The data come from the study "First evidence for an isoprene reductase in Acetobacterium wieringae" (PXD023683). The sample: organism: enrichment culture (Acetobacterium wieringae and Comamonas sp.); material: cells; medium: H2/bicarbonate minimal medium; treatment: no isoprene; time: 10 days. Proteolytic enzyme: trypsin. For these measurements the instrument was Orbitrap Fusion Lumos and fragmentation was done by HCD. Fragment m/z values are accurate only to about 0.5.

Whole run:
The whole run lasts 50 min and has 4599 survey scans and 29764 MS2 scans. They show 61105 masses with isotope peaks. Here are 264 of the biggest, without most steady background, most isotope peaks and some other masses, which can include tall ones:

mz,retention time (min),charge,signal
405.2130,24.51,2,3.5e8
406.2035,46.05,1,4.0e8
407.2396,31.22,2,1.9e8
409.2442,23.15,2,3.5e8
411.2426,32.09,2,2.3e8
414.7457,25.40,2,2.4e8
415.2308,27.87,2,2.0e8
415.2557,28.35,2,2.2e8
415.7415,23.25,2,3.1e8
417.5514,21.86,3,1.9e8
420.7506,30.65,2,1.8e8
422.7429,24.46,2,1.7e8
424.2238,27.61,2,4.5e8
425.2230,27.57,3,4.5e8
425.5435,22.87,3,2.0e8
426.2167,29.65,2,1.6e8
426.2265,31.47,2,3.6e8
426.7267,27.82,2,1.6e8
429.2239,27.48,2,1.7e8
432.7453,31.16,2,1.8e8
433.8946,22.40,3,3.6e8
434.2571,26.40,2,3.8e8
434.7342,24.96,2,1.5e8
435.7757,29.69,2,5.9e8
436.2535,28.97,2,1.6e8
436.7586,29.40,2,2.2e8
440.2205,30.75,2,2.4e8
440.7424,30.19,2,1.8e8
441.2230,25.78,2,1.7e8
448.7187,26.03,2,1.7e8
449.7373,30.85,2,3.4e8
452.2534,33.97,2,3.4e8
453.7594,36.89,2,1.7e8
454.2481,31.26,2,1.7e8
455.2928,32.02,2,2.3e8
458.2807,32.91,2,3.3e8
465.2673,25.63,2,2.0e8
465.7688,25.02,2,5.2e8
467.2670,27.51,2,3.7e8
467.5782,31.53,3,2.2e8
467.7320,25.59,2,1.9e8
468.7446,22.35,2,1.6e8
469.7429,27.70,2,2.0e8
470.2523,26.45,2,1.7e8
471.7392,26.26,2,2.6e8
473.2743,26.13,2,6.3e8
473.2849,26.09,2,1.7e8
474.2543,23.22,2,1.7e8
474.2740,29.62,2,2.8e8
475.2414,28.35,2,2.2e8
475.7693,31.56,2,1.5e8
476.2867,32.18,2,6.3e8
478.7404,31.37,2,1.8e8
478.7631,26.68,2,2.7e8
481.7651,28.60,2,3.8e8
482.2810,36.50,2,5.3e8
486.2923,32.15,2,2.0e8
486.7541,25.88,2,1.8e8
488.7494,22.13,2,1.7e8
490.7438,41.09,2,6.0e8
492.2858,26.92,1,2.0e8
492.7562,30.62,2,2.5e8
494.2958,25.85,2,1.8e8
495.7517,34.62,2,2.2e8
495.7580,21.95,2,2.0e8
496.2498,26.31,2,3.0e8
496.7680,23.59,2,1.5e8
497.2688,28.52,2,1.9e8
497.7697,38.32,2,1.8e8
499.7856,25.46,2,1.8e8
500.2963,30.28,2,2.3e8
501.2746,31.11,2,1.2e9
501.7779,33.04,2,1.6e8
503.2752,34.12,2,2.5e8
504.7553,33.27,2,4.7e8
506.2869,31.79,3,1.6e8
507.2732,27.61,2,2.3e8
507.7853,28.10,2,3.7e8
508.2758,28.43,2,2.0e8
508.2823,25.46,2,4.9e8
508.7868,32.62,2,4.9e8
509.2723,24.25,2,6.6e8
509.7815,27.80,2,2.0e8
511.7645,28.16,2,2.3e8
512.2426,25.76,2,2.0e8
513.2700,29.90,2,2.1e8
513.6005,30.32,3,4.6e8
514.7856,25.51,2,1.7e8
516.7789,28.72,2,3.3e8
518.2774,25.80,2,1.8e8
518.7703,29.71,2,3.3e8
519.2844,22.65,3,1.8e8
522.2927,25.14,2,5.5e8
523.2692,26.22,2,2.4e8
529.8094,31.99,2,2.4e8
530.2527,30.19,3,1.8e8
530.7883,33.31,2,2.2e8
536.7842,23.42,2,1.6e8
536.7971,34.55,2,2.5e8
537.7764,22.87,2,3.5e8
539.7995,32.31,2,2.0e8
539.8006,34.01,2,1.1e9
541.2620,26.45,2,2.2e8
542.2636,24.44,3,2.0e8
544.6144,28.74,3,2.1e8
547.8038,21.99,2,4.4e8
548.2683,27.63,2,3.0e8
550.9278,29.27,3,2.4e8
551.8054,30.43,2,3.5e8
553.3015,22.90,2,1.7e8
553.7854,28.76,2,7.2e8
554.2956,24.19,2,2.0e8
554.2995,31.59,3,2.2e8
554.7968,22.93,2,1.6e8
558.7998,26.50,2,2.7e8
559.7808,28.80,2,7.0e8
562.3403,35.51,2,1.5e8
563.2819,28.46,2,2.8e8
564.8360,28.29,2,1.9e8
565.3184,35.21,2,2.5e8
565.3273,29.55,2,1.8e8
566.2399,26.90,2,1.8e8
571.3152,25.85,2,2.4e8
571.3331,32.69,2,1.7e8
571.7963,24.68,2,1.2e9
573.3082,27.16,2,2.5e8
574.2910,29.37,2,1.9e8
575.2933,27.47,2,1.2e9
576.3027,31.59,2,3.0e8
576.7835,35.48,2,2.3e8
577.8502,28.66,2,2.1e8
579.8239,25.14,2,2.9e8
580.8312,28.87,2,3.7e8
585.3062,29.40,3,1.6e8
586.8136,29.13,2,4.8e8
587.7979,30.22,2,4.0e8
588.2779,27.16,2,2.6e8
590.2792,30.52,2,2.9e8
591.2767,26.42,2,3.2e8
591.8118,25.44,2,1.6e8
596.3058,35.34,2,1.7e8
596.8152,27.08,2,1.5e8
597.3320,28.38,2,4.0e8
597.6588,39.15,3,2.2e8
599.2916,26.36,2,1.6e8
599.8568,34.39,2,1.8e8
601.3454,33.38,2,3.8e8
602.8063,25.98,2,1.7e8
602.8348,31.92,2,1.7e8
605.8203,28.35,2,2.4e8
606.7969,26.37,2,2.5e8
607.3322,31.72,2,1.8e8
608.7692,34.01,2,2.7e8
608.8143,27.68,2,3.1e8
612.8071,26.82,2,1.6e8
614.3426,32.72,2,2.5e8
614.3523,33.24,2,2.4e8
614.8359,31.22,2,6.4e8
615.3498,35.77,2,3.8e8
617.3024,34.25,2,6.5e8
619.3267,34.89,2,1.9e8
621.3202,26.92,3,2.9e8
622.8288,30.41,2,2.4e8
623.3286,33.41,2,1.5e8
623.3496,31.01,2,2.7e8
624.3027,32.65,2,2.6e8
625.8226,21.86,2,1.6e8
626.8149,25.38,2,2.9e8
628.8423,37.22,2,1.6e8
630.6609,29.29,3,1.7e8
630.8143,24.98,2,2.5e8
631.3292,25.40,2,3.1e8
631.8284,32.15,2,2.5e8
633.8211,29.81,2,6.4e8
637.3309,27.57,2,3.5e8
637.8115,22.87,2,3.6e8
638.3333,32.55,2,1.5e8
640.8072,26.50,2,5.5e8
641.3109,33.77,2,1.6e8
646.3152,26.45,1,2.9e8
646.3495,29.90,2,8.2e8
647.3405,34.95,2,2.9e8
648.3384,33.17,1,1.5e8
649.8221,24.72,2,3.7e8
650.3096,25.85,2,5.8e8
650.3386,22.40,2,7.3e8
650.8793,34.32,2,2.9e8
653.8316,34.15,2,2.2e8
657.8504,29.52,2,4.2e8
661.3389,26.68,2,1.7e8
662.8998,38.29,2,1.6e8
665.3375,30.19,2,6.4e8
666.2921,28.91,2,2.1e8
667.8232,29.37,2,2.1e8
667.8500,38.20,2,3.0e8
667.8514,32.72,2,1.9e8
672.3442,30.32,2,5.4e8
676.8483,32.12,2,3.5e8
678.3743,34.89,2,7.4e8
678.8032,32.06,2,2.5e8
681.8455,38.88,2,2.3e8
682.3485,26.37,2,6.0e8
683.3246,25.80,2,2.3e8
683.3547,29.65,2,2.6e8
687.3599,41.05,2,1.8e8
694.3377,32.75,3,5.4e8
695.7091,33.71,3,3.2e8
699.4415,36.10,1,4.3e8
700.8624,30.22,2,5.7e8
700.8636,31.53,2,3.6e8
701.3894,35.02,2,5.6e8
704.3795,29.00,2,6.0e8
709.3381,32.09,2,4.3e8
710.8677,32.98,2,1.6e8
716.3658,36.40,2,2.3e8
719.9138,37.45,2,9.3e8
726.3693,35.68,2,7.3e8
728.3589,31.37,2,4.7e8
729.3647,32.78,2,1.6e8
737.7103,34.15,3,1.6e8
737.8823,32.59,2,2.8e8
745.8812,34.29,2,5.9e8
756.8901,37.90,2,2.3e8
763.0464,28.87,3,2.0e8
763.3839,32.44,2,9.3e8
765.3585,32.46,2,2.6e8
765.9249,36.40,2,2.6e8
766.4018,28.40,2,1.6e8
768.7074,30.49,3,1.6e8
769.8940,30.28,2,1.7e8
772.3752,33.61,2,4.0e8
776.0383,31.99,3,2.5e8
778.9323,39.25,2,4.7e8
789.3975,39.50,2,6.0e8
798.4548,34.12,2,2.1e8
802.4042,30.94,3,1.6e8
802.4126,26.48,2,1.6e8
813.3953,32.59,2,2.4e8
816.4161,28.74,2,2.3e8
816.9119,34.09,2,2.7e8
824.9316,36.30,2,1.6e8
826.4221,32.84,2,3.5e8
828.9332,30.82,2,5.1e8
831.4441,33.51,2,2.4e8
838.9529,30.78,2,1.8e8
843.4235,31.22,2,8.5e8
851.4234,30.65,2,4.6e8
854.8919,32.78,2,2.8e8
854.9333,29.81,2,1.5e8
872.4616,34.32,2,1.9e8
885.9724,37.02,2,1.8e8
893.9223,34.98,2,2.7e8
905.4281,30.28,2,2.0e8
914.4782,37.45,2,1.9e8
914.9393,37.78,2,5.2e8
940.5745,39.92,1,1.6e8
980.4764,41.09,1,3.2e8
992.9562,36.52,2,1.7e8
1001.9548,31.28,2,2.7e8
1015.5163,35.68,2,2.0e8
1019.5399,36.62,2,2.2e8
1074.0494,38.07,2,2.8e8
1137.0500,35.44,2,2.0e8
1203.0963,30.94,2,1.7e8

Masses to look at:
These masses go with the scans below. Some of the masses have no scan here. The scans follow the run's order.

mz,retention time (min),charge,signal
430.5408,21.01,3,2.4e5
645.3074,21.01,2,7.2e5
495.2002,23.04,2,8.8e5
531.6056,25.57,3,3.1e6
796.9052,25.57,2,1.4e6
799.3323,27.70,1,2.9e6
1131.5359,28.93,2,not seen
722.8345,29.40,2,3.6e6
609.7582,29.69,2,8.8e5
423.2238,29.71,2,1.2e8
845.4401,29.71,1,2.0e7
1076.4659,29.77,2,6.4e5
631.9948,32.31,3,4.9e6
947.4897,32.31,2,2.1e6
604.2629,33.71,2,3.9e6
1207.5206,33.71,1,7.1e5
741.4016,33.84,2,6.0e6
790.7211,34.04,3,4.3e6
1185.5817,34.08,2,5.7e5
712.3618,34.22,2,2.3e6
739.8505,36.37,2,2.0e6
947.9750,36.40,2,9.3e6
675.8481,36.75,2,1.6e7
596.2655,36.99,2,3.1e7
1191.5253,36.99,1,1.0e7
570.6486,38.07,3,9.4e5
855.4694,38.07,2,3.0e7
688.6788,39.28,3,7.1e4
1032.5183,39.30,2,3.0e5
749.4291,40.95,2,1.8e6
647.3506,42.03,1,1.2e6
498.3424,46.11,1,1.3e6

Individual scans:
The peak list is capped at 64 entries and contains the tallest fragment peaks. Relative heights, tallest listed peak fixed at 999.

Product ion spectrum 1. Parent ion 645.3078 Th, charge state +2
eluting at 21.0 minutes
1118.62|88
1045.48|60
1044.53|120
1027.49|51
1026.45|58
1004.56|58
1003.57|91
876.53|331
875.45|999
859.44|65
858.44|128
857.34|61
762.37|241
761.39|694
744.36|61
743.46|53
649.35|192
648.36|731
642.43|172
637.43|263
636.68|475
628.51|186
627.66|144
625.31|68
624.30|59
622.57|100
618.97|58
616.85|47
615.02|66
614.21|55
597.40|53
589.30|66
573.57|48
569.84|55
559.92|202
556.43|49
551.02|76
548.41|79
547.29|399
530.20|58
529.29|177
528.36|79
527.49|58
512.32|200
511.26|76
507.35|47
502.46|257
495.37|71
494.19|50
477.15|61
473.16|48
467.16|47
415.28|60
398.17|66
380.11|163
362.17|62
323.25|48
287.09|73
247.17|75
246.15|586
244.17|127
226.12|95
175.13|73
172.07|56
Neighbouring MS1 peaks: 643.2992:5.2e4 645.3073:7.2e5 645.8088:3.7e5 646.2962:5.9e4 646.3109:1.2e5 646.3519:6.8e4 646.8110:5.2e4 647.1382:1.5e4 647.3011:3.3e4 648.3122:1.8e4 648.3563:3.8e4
Call: GNDKNLTGEDAR
Certainty: 0.99
Explained peaks: b(2) (172.07); y(1) (175.13); y(2) (246.15); b(3) (287.09); b(4)-NH3 (398.17); b(4) (415.28); y(4)-NH3 (473.16); y(9) 2+ (502.46); b(5)-H2O (511.26); b(5)-NH3 (512.32); b(5) (529.29); y(5) (547.29); y(5) isotope (548.41); y(10) 2+ (559.92); y(11) 2+ (616.85); b(6)-H2O (624.30); b(6)-NH3 (625.31); precursor-H2O 2+ (636.68); b(6) (642.43); y(6) (648.36); y(6) isotope (649.35); y(7)-NH3 (744.36); y(7) (761.39); y(7) isotope (762.37); y(8)-NH3 (858.44); y(8)-NH3 isotope (859.44); y(8) (875.45); y(8) isotope (876.53); y(9) (1003.57); y(9) isotope (1004.56); b(10)-H2O (1026.45); b(10) (1044.53); b(10) isotope (1045.48); y(10) (1118.62)

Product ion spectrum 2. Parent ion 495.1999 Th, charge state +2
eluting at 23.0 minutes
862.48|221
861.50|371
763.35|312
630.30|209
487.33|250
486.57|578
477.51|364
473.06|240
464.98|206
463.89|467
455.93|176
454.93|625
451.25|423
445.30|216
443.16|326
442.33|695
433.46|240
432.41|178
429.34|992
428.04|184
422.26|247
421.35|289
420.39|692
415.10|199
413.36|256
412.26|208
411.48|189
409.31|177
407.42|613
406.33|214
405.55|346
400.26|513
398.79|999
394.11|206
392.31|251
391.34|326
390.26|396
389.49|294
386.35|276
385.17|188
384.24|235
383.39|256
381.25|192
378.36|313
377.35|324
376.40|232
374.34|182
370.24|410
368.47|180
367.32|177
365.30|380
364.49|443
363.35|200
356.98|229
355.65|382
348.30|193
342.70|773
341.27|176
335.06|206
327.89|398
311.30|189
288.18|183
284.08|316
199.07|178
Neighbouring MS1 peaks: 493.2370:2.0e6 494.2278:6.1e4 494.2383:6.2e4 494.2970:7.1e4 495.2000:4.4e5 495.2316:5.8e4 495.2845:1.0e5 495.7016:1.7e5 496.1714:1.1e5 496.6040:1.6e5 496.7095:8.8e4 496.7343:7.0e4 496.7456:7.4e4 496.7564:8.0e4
Call: unknown

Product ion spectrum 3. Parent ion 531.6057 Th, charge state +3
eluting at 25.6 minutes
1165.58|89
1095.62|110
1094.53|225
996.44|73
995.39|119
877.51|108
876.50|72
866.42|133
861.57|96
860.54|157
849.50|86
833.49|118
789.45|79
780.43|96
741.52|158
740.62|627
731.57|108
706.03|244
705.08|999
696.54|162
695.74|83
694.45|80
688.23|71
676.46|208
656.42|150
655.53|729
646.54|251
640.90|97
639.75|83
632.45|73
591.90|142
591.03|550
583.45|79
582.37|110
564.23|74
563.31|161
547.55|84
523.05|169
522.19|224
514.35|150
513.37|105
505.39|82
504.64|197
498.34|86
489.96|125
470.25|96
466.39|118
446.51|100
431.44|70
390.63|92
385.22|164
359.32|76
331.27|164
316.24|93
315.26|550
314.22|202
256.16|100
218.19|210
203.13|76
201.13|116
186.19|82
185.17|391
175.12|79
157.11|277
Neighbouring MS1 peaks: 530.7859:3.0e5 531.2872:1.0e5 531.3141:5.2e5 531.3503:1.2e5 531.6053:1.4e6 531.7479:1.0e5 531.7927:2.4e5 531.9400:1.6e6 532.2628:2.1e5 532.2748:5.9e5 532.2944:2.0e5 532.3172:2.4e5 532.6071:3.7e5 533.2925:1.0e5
Call: LAVEGDLDHRGDPAK
Certainty: 0.99
Explained peaks: a(2) (157.11); b(2) (185.17); y(2)-NH3 (201.13); y(2) (218.19); a(3) (256.16); y(3) (315.26); y(7) 2+ (390.63); y(11) 2+ (591.03); b(12) 2+ (639.75); y(12) 2+ (655.53); b(13) 2+ (688.23); y(13) 2+ (705.08); y(14) 2+ (740.62); y(7) (780.43)

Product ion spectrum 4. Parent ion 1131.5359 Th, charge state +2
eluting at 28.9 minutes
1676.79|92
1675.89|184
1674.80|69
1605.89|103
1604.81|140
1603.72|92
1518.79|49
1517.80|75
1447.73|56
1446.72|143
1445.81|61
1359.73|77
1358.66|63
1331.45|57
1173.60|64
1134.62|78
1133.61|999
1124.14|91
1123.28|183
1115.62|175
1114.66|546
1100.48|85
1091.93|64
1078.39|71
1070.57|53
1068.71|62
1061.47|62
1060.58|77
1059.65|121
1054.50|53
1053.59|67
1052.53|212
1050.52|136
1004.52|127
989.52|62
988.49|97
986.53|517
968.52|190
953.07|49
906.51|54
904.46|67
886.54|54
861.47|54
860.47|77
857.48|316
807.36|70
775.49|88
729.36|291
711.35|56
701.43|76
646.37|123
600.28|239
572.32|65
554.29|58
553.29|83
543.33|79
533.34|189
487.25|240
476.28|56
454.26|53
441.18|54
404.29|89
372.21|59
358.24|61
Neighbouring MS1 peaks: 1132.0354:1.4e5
Call: QGSESVASASGQIAQ(deam)GNQDLSAR
Certainty: 0.35
Not ruled out: QGSESVASASGQIAQGN(deam)QDLSAR (confidence 0.25); QGSESVASASGQ(deam)IAQGNQDLSAR (confidence 0.05); QGSESVASASGQIAQGNQ(deam)DLSAR (confidence 0.05); other (confidence 0.30)
The site of the modification is ambiguous.
Explained peaks (best match): y(5)-H2O (543.33); b(8)-NH3 (729.36); y(8) (860.47); y(8) isotope (861.47); b(10)-H2O (886.54); b(10) (904.46); y(20)-H2O 2+ (986.53); y(11) (1173.60); y(13) (1358.66); y(14) (1445.81); y(16) (1603.72); y(17) (1674.80)

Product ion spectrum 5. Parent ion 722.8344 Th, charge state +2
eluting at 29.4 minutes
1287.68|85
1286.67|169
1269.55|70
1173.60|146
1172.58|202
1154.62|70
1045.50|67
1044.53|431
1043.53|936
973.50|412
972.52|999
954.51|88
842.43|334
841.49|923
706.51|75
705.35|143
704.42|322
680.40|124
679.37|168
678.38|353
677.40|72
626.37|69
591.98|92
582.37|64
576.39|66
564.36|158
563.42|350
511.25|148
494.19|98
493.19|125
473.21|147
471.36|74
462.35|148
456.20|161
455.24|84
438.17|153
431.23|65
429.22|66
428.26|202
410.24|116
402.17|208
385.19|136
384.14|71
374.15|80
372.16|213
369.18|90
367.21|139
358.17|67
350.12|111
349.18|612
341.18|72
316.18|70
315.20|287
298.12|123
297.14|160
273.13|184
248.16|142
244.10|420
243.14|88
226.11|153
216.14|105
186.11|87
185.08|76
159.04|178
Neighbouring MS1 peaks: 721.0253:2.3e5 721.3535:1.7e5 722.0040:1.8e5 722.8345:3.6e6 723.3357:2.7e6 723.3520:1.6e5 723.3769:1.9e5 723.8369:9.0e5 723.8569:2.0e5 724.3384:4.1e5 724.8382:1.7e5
Call: SANEAMYDTITTK
Certainty: 0.99
Explained peaks: b(2) (159.04); y(2) (248.16); b(3) (273.13); y(3) (349.18); y(3) isotope (350.12); a(4) (374.15); b(4)-H2O (384.14); b(4)-NH3 (385.19); b(4) (402.17); b(5)-H2O (455.24); b(5)-NH3 (456.20); y(4) (462.35); b(5) (473.21); y(5) (563.42); y(5) isotope (564.36); a(6) (576.39); y(6) (678.38); y(7) (841.49); y(7) isotope (842.43); y(8)-H2O (954.51); y(8) (972.52); y(8) isotope (973.50); y(9) (1043.53); y(9) isotope (1044.53); y(10)-H2O (1154.62); y(10) (1172.58); y(10) isotope (1173.60); y(11)-NH3 (1269.55); y(11) (1286.67); y(11) isotope (1287.68)

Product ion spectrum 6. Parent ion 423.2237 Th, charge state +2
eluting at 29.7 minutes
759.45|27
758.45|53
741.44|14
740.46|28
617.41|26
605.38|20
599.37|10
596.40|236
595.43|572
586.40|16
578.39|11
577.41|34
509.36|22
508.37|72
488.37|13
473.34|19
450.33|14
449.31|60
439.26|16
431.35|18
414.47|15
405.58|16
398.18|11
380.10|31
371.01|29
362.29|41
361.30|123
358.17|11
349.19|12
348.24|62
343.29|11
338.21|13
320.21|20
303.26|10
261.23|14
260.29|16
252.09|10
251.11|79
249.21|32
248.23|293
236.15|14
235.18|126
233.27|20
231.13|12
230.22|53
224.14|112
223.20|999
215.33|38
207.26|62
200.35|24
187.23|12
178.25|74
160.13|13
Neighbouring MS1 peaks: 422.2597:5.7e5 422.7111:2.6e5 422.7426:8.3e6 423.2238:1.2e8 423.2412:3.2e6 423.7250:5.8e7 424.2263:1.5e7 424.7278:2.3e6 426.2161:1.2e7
Call: SYSFITK
Certainty: 0.99
Explained peaks: a(2) (223.20); y(2)-H2O (230.22); b(2)-H2O (233.27); y(2) (248.23); b(2) (251.11); b(3)-H2O (320.21); y(3) (361.30); y(3) isotope (362.29); y(4) (508.37); y(4) isotope (509.36); y(5)-H2O (577.41); y(5) (595.43); y(5) isotope (596.40); y(6)-H2O (740.46); y(6) (758.45); y(6) isotope (759.45)

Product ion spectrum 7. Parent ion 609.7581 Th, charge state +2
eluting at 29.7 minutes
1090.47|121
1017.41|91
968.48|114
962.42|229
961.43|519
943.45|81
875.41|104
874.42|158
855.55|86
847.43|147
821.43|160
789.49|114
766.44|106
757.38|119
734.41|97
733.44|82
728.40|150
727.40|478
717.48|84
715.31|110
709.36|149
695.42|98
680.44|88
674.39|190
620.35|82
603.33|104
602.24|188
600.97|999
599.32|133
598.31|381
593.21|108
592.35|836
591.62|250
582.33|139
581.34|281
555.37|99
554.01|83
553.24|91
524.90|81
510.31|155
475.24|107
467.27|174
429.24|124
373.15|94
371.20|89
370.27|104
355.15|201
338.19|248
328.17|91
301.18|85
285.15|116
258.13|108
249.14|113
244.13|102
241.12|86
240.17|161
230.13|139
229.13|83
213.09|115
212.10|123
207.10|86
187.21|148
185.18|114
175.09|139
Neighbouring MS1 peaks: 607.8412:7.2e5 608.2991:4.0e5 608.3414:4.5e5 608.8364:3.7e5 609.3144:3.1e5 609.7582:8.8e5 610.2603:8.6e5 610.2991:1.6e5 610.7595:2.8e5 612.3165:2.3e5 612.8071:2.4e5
Call: QESFEMEYR
Certainty: 0.99
Explained peaks: y(1) (175.09); a(2) (230.13); b(2)-H2O (240.17); b(2) (258.13); b(3)-NH3 (328.17); y(2) (338.19); y(3) (467.27); b(4)-NH3 (475.24); y(4) (598.31); y(4) isotope (599.32); precursor-H2O 2+ (600.97); y(5)-H2O (709.36); y(5) (727.40); y(5) isotope (728.40); b(6)-H2O (734.41); y(6) (874.42); y(6) isotope (875.41); y(7)-H2O (943.45); y(7) (961.43); y(7) isotope (962.42); y(8) (1090.47)

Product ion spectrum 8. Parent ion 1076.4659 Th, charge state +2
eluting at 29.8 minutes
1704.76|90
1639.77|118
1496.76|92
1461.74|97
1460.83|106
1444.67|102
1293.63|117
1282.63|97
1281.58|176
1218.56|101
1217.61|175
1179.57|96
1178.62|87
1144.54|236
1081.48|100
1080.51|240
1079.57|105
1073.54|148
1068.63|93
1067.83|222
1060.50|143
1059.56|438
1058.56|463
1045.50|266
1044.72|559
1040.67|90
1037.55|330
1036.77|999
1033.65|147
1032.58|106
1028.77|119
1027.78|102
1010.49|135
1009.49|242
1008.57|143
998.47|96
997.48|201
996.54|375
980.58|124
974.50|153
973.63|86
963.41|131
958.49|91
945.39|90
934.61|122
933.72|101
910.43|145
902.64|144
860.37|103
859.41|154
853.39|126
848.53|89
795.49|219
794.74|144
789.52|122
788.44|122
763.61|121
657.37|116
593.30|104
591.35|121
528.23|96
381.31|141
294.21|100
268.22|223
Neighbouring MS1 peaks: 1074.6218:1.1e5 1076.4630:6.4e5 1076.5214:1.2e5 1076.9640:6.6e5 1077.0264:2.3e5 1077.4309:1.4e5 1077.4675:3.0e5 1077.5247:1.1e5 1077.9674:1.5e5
Call: ATLYDGSYHAVDSDEM(ox)SFK
Certainty: 0.99
Explained peaks: b(3)-H2O (268.22); y(2) (294.21); y(3) (381.31); y(4) (528.23); a(6) (593.30); y(5) (657.37); b(8)-H2O (853.39); y(7) (859.41); y(7) isotope (860.37); y(8) (974.50); b(9) (1008.57); y(9) (1073.54); b(10) (1079.57); y(10) (1144.54); b(11) (1178.62); y(11) (1281.58); y(11) isotope (1282.63); b(12) (1293.63); y(12) (1444.67)

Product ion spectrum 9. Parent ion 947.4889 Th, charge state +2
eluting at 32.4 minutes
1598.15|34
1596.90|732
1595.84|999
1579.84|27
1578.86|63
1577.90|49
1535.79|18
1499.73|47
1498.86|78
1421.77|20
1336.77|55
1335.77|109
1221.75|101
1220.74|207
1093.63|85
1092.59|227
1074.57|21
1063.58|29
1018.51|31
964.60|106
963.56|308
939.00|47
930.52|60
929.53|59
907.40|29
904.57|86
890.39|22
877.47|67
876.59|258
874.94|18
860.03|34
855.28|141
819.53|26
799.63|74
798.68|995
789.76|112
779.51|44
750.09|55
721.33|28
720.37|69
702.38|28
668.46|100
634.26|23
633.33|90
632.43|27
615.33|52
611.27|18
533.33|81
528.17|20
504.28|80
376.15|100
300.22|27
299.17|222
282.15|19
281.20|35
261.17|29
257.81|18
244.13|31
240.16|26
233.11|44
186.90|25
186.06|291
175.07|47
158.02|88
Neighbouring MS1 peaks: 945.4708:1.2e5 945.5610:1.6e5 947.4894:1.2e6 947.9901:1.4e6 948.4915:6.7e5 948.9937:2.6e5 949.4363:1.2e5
Call: NAIPYDKESPFVTSGIR
Certainty: 0.99
Explained peaks: a(2) or y(1)-NH3 (158.02); y(1) (175.07); b(2) (186.06); b(3)-H2O (281.20); b(3)-NH3 (282.15); b(3) (299.17); y(5) (533.33); y(6)-NH3 (615.33); y(6) (632.43); y(12) 2+ (668.46); y(13) 2+ (750.09); y(7) (779.51); y(14) 2+ (798.68); y(15) 2+ (855.28); y(8) (876.59); y(8) isotope (877.47); y(9) (963.56); y(9) isotope (964.60); b(9) (1018.51); y(10)-H2O (1074.57); y(10) (1092.59); y(10) isotope (1093.63); y(11) (1220.74); y(11) isotope (1221.75); y(12) (1335.77); y(12) isotope (1336.77); y(13) (1498.86); y(13) isotope (1499.73); y(14)-H2O (1577.90); y(14) (1595.84); y(14) isotope (1596.90)

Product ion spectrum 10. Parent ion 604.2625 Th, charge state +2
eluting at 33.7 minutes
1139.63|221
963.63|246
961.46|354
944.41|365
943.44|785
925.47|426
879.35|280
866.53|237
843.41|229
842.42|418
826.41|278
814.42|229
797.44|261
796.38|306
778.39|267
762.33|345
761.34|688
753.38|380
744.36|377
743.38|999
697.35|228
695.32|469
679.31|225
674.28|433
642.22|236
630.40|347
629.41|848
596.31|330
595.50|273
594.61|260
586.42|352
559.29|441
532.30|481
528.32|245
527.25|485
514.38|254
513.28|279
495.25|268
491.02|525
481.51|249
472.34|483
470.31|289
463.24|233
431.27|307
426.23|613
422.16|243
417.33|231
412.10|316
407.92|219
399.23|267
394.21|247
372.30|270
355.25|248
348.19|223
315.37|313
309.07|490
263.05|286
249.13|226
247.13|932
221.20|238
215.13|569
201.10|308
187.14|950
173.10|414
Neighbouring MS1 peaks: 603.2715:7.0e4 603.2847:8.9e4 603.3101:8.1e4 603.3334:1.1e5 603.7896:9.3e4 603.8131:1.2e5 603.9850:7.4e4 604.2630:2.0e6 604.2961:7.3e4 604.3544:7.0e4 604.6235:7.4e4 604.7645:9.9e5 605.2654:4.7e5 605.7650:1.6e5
Call: FTYM(ox)DSVTID
Certainty: 0.99
Explained peaks: a(2) (221.20); y(2) (247.13); b(2) (249.13); y(3) (348.19); b(3)-H2O (394.21); b(3) (412.10); b(4) (559.29); precursor-H2O 2+ (595.50); b(5) (674.28); b(6) (761.34); b(6) isotope (762.33); y(7)-H2O (778.39); y(7) (796.38); b(7)-H2O (842.42); b(7)-H2O isotope (843.41); b(8)-H2O (943.44); b(8)-H2O isotope (944.41); b(8) (961.46)

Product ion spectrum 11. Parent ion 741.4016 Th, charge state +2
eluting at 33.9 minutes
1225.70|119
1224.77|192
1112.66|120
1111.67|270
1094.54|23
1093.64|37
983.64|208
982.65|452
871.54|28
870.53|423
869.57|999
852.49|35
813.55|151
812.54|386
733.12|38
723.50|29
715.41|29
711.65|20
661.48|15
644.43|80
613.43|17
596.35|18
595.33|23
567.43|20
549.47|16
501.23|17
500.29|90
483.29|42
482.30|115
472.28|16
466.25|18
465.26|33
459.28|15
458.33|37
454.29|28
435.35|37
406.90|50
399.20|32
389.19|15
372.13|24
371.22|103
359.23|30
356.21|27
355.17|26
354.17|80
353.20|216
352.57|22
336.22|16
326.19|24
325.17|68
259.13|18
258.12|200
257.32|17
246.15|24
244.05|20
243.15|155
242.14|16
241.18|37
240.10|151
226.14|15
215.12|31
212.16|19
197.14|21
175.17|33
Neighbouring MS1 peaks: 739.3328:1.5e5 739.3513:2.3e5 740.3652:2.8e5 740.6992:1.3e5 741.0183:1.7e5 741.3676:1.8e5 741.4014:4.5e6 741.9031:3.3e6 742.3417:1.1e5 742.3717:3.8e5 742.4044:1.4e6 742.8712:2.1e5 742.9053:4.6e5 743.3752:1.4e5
Call: EQLEIGPAGEVIAR
Certainty: 0.99
Explained peaks: y(1) (175.17); b(2)-H2O (240.10); y(2) (246.15); b(2) (258.12); b(3)-H2O (353.20); y(3) (359.23); b(3) (371.22); b(3) isotope (372.13); y(8) 2+ (406.90); y(9) 2+ (435.35); y(4) (458.33); y(4) isotope (459.28); b(4)-H2O (482.30); b(4) (500.29); b(4) isotope (501.23); b(5)-H2O (595.33); y(6) (644.43); y(7) (715.41); y(8) (812.54); y(8) isotope (813.55); y(9)-NH3 (852.49); y(9) (869.57); y(9) isotope (870.53); y(10) (982.65); y(10) isotope (983.64); y(11)-H2O (1093.64); y(11) (1111.67); y(11) isotope (1112.66); y(12) (1224.77); y(12) isotope (1225.70)

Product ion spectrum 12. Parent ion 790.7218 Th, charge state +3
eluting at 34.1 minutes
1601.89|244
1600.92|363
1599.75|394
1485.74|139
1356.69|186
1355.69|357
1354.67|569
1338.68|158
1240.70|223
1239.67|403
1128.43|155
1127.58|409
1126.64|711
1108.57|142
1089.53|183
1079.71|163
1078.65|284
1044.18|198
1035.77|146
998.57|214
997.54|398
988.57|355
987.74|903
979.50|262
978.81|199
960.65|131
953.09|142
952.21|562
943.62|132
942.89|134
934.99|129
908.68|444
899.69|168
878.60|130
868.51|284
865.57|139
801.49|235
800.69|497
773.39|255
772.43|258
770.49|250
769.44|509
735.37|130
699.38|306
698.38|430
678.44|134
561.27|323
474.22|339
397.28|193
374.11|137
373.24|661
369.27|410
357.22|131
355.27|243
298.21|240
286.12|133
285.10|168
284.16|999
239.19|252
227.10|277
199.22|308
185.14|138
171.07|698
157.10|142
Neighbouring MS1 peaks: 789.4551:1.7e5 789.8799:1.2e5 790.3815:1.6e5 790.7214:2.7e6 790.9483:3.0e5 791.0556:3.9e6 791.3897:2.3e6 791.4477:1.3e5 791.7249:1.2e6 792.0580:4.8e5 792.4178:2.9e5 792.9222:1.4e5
Call: VALIASSEGGMDIEEVAHSTPEK
Certainty: 0.99
Explained peaks: b(2) (171.07); b(4) 2+ (199.22); b(3) (284.16); y(3)-H2O (355.27); a(4) (369.27); y(3) (373.24); y(3) isotope (374.11); b(4) (397.28); y(4) (474.22); y(5) (561.27); y(6) (698.38); y(7) (769.44); y(7) isotope (770.49); y(15) 2+ (800.69); y(8) (868.51); y(17) 2+ (908.68); y(18) 2+ (952.21); y(9)-H2O (979.50); y(19) 2+ (987.74); y(9) (997.54); y(20) 2+ (1044.18); y(10)-H2O (1108.57); y(10) (1126.64); y(10) isotope (1127.58); y(11) (1239.67); y(11) isotope (1240.70); y(12) (1354.67); y(12) isotope (1355.69); y(13) (1485.74); y(15) (1599.75); y(15) isotope (1600.92)

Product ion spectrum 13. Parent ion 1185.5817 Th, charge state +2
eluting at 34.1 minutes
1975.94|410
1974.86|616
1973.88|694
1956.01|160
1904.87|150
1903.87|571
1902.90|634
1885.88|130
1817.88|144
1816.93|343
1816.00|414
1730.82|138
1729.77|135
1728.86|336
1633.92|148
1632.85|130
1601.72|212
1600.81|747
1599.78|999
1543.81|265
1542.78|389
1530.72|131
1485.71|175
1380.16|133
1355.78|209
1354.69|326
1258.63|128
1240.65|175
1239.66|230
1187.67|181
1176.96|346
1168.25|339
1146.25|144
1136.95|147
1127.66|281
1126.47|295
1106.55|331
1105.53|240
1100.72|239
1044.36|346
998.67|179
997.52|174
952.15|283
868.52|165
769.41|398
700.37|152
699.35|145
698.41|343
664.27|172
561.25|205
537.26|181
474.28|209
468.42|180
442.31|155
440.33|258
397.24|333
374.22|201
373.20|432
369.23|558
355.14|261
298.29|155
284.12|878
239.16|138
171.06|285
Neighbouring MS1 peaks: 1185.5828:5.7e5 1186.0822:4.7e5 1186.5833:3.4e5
The same neutral mass as scan 12, in a different charge state and at about the same time. The peaks in common include scan 12's y(9), y(10), y(11), y(12), y(13), y(15), y(18) 2+ and y(20) 2+.
Call: VALIASSEGGMDIEEVAHSTPEK
Certainty: 0.99
Explained peaks: b(2) (171.06); b(3) (284.12); y(3)-H2O (355.14); y(3) (373.20); b(4) (397.24); a(5) (440.33); b(5) (468.42); y(4) (474.28); b(6)-H2O (537.26); y(5) (561.25); y(6) (698.41); y(6) isotope (699.35); y(7) (769.41); y(8) (868.52); y(18) 2+ (952.15); y(9) (997.52); y(20) 2+ (1044.36); y(21) 2+ (1100.72); y(10) (1126.47); precursor-H2O 2+ (1176.96); y(11) (1239.66); y(11) isotope (1240.65); y(12) (1354.69); y(12) isotope (1355.78); y(13) (1485.71); y(14) (1542.78); y(14) isotope (1543.81); y(15) (1599.78); y(15) isotope (1600.81); y(16) (1728.86); y(16) isotope (1729.77); y(17) (1816.00); y(17) isotope (1816.93); y(18)-NH3 (1885.88); y(18) (1902.90); y(18) isotope (1903.87); y(19) (1973.88); y(19) isotope (1974.86)

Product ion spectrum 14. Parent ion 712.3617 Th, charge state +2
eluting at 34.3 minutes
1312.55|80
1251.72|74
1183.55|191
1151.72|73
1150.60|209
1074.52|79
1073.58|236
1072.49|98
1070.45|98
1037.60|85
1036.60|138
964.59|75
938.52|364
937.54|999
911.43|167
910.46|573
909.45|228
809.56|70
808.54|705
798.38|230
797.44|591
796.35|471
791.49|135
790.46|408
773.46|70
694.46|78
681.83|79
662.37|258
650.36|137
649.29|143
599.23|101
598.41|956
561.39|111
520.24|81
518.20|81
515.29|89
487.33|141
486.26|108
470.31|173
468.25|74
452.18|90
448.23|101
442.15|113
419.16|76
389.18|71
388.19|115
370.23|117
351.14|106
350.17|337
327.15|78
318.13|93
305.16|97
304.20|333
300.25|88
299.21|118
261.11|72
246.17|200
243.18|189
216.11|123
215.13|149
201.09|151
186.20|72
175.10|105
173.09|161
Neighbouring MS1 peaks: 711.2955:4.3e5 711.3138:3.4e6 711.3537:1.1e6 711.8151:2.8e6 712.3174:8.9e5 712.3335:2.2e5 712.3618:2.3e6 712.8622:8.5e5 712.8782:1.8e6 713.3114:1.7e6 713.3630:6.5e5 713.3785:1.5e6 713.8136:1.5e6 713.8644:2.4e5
Call: TATNVFQTISDAR
Certainty: 0.99
Explained peaks: b(2) (173.09); y(1) (175.10); y(2) or a(3) (246.17); b(4)-H2O (370.23); b(4) (388.19); y(4) (448.23); b(5)-NH3 (470.31); b(5) (487.33); y(5) (561.39); y(6) (662.37); y(7)-NH3 (773.46); y(7) (790.46); y(7) isotope (791.49); y(8) (937.54); y(8) isotope (938.52); y(9) (1036.60); y(9) isotope (1037.60); y(10) (1150.60); y(10) isotope (1151.72); y(11) (1251.72)

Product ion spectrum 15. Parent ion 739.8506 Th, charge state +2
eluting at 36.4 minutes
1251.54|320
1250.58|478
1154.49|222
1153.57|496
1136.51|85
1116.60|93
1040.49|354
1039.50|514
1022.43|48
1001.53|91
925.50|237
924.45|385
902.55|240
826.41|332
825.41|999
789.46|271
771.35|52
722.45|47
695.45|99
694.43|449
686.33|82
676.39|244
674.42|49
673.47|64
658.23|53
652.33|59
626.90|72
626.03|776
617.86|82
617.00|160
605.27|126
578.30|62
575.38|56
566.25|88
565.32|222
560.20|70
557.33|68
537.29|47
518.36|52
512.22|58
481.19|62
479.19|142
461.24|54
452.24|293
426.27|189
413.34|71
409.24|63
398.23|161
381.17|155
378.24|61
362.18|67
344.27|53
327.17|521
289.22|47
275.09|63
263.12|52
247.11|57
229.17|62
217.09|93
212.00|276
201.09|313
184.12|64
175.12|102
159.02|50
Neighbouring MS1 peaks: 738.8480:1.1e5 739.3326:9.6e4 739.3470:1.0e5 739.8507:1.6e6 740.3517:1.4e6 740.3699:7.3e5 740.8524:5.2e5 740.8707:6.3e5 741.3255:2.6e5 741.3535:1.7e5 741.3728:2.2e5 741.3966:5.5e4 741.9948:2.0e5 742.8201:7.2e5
Call: DLPNDVMEIYNR
Certainty: 0.99
Explained peaks: y(1) (175.12); a(2) (201.09); b(2) (229.17); y(2) (289.22); y(6) 2+ (413.34); y(3) (452.24); b(5)-H2O (537.29); y(4) (565.32); y(4) isotope (566.25); y(10)-H2O 2+ (617.00); y(10) 2+ (626.03); y(11)-H2O 2+ (673.47); y(5)-H2O (676.39); y(5) (694.43); y(5) isotope (695.45); y(6) (825.41); y(6) isotope (826.41); y(7) (924.45); y(7) isotope (925.50); y(8)-NH3 (1022.43); y(8) (1039.50); y(8) isotope (1040.49); y(9)-NH3 (1136.51); y(9) (1153.57); y(9) isotope (1154.49); y(10) (1250.58); y(10) isotope (1251.54)

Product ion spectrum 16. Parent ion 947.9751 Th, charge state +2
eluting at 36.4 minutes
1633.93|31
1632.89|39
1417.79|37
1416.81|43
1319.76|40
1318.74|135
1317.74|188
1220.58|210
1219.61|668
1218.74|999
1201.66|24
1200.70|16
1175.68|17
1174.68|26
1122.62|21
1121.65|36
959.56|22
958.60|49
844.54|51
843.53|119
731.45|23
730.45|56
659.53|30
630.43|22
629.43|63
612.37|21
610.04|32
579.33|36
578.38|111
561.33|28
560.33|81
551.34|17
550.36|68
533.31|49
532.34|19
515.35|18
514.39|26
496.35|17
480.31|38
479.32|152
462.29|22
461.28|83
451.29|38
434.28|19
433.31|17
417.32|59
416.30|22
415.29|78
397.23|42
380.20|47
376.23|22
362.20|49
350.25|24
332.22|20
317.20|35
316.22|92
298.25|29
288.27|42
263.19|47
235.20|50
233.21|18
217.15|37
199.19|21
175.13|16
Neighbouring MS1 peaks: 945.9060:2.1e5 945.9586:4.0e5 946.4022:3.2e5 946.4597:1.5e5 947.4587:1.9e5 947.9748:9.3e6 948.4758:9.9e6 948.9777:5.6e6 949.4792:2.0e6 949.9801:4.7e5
Call: VYSEVVPYDITPDEIR
Certainty: 0.99
Explained peaks: y(1) (175.13); a(2) (235.20); b(2) (263.19); y(2) (288.27); b(3)-H2O (332.22); b(3) (350.25); y(3) (417.32); a(4) (451.29); b(4)-H2O (461.28); b(4) (479.32); b(4) isotope (480.31); y(4)-H2O (514.39); y(4) (532.34); a(5) (550.36); b(5)-H2O (560.33); b(5) (578.38); b(5) isotope (579.33); y(10) 2+ (610.04); y(5)-NH3 (612.37); y(5) (629.43); y(5) isotope (630.43); y(6) (730.45); y(6) isotope (731.45); y(7) (843.53); y(7) isotope (844.54); y(8) (958.60); y(8) isotope (959.56); y(9) (1121.65); y(9) isotope (1122.62); y(10)-H2O (1200.70); y(10)-NH3 (1201.66); y(10) (1218.74); y(10) isotope (1219.61); y(11) (1317.74); y(11) isotope (1318.74); y(12) (1416.81); y(12) isotope (1417.79); y(14) (1632.89); y(14) isotope (1633.93)

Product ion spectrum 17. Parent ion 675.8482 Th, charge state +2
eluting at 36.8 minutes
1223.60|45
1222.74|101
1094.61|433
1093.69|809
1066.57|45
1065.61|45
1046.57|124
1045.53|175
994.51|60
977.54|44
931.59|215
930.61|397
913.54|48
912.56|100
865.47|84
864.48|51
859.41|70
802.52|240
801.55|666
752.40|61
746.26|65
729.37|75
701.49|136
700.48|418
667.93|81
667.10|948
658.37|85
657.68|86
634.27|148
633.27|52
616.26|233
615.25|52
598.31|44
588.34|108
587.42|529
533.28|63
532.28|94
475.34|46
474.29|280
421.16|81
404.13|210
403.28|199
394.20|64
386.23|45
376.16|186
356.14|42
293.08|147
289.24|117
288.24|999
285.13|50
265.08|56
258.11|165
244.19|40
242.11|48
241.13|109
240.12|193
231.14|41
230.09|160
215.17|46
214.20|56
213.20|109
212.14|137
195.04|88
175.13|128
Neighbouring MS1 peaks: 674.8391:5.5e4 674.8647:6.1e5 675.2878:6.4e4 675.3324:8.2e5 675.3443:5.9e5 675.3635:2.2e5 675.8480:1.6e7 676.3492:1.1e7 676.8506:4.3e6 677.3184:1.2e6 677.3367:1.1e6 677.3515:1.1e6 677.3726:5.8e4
Call: QEYETLLADIR
Certainty: 0.99
Explained peaks: y(1) (175.13); a(2) (230.09); b(2)-H2O (240.12); b(2) (258.11); y(2) (288.24); y(3)-NH3 (386.23); y(3) (403.28); b(3)-NH3 (404.13); b(3) (421.16); y(4) (474.29); y(4) isotope (475.34); b(4)-H2O (532.28); y(5) (587.42); y(5) isotope (588.34); b(5)-H2O (633.27); b(5)-NH3 (634.27); precursor-H2O 2+ (667.10); y(6) (700.48); y(6) isotope (701.49); b(6)-H2O (746.26); y(7) (801.55); y(7) isotope (802.52); b(7)-H2O (859.41); y(8)-H2O (912.56); y(8) (930.61); y(8) isotope (931.59); b(9)-H2O (1045.53); b(9)-H2O isotope (1046.57); y(9) (1093.69); y(9) isotope (1094.61); y(10) (1222.74); y(10) isotope (1223.60)

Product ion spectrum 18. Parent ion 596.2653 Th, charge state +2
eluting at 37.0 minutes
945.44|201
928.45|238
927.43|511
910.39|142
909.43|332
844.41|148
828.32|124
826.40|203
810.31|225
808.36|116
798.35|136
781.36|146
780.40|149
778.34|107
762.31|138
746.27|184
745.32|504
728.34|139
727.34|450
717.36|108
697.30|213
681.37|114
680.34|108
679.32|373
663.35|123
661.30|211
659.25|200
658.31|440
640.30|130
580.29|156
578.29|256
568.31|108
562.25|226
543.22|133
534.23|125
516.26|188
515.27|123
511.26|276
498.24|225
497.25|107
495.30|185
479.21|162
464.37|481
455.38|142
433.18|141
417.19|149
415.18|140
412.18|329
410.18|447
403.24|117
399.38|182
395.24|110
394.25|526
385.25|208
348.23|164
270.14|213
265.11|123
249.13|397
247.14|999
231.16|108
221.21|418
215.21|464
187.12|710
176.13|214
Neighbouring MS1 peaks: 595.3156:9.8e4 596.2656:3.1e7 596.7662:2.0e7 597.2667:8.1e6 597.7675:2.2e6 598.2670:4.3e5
Relative to scan 10, the neutral mass is about 15.99 Da lighter. The peaks in common include scan 10's b(2), b(3), y(2) and y(3). Moved by the same mass: scan 10's b(4) to 543.22, b(5) to 658.31, b(6) to 745.32, b(8) to 945.44, y(7) to 780.40.
Call: FTYMDSVTID
Certainty: 0.99
Explained peaks: a(2) (221.21); b(2)-H2O (231.16); y(2) (247.14); b(2) (249.13); y(3) (348.23); b(3)-H2O (394.25); b(3)-H2O isotope (395.24); b(3) (412.18); a(4) (515.27); y(5)-H2O (516.26); y(5) (534.23); b(4) (543.22); b(5)-H2O (640.30); b(5) (658.31); b(5) isotope (659.25); b(6) (745.32); b(6) isotope (746.27); y(7)-H2O (762.31); y(7) (780.40); b(7)-H2O (826.40); b(7) (844.41); b(8)-H2O (927.43); b(8)-H2O isotope (928.45); b(8) (945.44)

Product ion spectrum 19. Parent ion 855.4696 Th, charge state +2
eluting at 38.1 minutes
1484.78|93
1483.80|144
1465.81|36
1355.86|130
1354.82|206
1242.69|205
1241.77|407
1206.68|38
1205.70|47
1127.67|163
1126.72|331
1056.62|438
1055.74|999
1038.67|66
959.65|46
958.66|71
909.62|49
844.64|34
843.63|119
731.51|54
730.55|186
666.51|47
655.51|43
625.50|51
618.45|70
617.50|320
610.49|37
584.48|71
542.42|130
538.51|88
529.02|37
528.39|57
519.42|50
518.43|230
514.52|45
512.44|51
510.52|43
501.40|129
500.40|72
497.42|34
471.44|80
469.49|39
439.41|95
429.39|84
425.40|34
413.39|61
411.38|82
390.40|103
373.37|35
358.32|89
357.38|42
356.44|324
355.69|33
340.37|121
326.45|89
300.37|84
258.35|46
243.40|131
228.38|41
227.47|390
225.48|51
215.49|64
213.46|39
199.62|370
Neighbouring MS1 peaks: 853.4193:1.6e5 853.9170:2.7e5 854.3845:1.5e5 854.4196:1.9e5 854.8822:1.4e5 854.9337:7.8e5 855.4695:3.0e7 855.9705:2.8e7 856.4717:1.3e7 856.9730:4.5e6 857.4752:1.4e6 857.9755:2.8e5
Call: LLELDAPDIIVQNEK
Certainty: 0.99
Explained peaks: b(2) (227.47); y(2)-H2O (258.35); b(3) (356.44); b(3) isotope (357.38); y(3)-NH3 (373.37); y(3) (390.40); y(7)-H2O 2+ (413.39); b(4) (469.49); y(4)-H2O (500.40); y(4)-NH3 (501.40); y(4) (518.43); y(4) isotope (519.42); y(9) 2+ (528.39); b(5) (584.48); y(5) (617.50); y(5) isotope (618.45); b(6) (655.51); y(6) (730.55); y(6) isotope (731.51); y(7) (843.63); y(7) isotope (844.64); y(8) (958.66); y(8) isotope (959.65); y(9)-NH3 (1038.67); y(9) (1055.74); y(9) isotope (1056.62); y(10) (1126.72); y(10) isotope (1127.67); y(11) (1241.77); y(11) isotope (1242.69); y(12) (1354.82); y(12) isotope (1355.86); y(13)-H2O (1465.81); y(13) (1483.80); y(13) isotope (1484.78)

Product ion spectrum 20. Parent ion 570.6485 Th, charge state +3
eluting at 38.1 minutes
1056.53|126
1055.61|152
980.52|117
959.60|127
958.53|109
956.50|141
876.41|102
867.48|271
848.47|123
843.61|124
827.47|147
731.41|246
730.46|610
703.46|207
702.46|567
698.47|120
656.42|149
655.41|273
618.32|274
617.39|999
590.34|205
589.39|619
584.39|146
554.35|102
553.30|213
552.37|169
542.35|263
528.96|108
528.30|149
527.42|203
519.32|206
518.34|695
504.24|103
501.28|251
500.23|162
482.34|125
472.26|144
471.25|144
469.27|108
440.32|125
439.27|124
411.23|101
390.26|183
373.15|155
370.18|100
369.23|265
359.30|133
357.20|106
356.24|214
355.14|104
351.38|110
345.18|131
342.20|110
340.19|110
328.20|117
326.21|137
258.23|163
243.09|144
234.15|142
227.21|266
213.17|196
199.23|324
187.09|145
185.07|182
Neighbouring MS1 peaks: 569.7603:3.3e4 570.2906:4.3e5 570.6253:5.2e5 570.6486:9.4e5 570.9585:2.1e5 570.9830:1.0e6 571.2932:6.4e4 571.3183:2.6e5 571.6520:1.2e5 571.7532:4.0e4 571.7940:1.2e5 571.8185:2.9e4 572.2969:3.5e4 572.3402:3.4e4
The same neutral mass as scan 19, in a different charge state and at about the same time. Recurring here: scan 19's b(6), y(3), y(4), y(5), y(6), y(7), y(8) and y(9).
Call: LLELDAPDIIVQNEK
Certainty: 0.99
Explained peaks: a(2) (199.23); b(2) (227.21); y(2)-H2O (258.23); a(3) or b(6) 2+ (328.20); b(3) (356.24); y(3) (390.26); b(4) (469.27); y(4)-NH3 (501.28); y(4) (518.34); y(4) isotope (519.32); b(5) (584.39); y(5) (617.39); y(5) isotope (618.32); b(6) (655.41); b(6) isotope (656.42); y(6) (730.46); y(6) isotope (731.41); y(7) (843.61); b(8) (867.48); y(8) (958.53); b(9) (980.52); y(9) (1055.61); y(9) isotope (1056.53)

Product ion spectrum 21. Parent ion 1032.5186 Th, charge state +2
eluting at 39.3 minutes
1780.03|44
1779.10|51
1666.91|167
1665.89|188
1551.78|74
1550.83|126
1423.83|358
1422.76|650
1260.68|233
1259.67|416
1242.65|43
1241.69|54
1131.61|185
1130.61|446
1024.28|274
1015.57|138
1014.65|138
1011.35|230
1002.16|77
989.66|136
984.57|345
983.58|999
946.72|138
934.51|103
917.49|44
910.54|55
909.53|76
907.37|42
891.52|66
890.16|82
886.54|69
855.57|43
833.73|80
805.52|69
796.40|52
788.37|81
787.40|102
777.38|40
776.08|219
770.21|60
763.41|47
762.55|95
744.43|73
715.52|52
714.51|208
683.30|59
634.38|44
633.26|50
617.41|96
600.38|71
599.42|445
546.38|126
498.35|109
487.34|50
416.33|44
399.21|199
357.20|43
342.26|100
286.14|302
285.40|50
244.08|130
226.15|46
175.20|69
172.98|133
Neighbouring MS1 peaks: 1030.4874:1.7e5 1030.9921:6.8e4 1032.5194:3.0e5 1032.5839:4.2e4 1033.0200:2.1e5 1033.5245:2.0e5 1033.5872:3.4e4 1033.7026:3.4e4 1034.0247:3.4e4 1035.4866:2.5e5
Call: (carb)-ELLDKYEFPGDDTPIIR
Certainty: 0.90
Explained peaks: b(1) (172.98); y(1) (175.20); b(2) (286.14); b(3) (399.21); y(4) (498.35); y(5) (599.42); y(5) isotope (600.38); y(6) (714.51); y(6) isotope (715.52); y(13) 2+ (776.08); a(6) (777.38); b(6)-H2O (787.40); b(6) (805.52); y(14) 2+ (833.73); y(8) (886.54); y(15) 2+ (890.16); b(7)-NH3 (917.49); b(7) (934.51); y(16) 2+ (946.72); y(9) (983.58); y(9) isotope (984.57); y(10) (1130.61); y(10) isotope (1131.61); y(11)-H2O (1241.69); y(11) (1259.67); y(11) isotope (1260.68); y(12) (1422.76); y(12) isotope (1423.83); y(13) (1550.83); y(13) isotope (1551.78); y(14) (1665.89); y(14) isotope (1666.91)

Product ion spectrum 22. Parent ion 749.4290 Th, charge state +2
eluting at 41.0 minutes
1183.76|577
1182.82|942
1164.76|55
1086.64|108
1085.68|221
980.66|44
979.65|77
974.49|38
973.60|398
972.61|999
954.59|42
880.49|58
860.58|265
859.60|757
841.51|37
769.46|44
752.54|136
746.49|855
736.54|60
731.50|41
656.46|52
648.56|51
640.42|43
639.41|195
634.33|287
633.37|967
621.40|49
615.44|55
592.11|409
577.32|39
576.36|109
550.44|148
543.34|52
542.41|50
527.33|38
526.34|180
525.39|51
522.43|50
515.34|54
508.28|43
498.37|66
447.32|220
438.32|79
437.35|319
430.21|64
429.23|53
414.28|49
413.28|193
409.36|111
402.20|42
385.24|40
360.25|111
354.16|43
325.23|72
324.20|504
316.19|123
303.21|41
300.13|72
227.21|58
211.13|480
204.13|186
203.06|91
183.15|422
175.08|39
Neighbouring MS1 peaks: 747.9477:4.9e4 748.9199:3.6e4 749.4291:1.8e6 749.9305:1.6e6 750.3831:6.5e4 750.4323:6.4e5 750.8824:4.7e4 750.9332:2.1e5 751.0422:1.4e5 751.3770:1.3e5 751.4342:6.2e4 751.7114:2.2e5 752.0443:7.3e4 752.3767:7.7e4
Call: SDIPILLLGESGVGK
Certainty: 0.99
Explained peaks: a(2) (175.08); b(2) (203.06); y(2) (204.13); y(3) (303.21); b(3) (316.19); y(4) (360.25); a(4) (385.24); b(4) (413.28); b(4) isotope (414.28); y(5)-H2O (429.23); y(5) (447.32); a(5) (498.37); b(5)-H2O (508.28); b(5) (526.34); b(5) isotope (527.33); y(11) 2+ (543.34); y(6) (576.36); y(6) isotope (577.32); y(12) 2+ (592.11); y(7)-H2O (615.44); b(6)-H2O (621.40); y(7) (633.37); y(7) isotope (634.33); b(6) (639.41); b(6) isotope (640.42); y(13) 2+ (648.56); y(8) (746.49); b(7) (752.54); y(9)-H2O (841.51); y(9) (859.60); y(9) isotope (860.58); y(10)-H2O (954.59); y(10) (972.61); y(10) isotope (973.60); y(11) (1085.68); y(11) isotope (1086.64); y(12)-H2O (1164.76); y(12) (1182.82); y(12) isotope (1183.76)

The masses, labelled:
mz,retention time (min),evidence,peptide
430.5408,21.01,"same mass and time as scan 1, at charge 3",GNDKNLTGEDAR
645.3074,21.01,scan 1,GNDKNLTGEDAR
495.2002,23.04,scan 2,unlabelled
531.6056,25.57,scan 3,LAVEGDLDHRGDPAK
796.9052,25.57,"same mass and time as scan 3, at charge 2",LAVEGDLDHRGDPAK
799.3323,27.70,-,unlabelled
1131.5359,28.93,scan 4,QGSESVASASGQIAQ(deam)GNQDLSAR (only a guess)
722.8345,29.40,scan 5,SANEAMYDTITTK
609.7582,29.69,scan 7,QESFEMEYR
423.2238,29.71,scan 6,SYSFITK
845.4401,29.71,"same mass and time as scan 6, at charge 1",SYSFITK
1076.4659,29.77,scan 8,ATLYDGSYHAVDSDEM(ox)SFK
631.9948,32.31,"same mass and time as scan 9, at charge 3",NAIPYDKESPFVTSGIR
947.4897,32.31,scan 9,NAIPYDKESPFVTSGIR
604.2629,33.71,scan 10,FTYM(ox)DSVTID
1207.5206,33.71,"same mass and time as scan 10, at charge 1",FTYM(ox)DSVTID
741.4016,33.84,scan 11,EQLEIGPAGEVIAR
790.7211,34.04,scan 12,VALIASSEGGMDIEEVAHSTPEK
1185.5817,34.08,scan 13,VALIASSEGGMDIEEVAHSTPEK
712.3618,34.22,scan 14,TATNVFQTISDAR
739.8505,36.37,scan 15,DLPNDVMEIYNR
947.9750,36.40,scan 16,VYSEVVPYDITPDEIR
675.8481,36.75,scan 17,QEYETLLADIR
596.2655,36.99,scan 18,FTYMDSVTID
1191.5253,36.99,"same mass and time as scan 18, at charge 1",FTYMDSVTID
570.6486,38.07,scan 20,LLELDAPDIIVQNEK
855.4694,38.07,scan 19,LLELDAPDIIVQNEK
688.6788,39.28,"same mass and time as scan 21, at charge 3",(carb)-ELLDKYEFPGDDTPIIR
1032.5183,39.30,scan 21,(carb)-ELLDKYEFPGDDTPIIR
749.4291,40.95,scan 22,SDIPILLLGESGVGK
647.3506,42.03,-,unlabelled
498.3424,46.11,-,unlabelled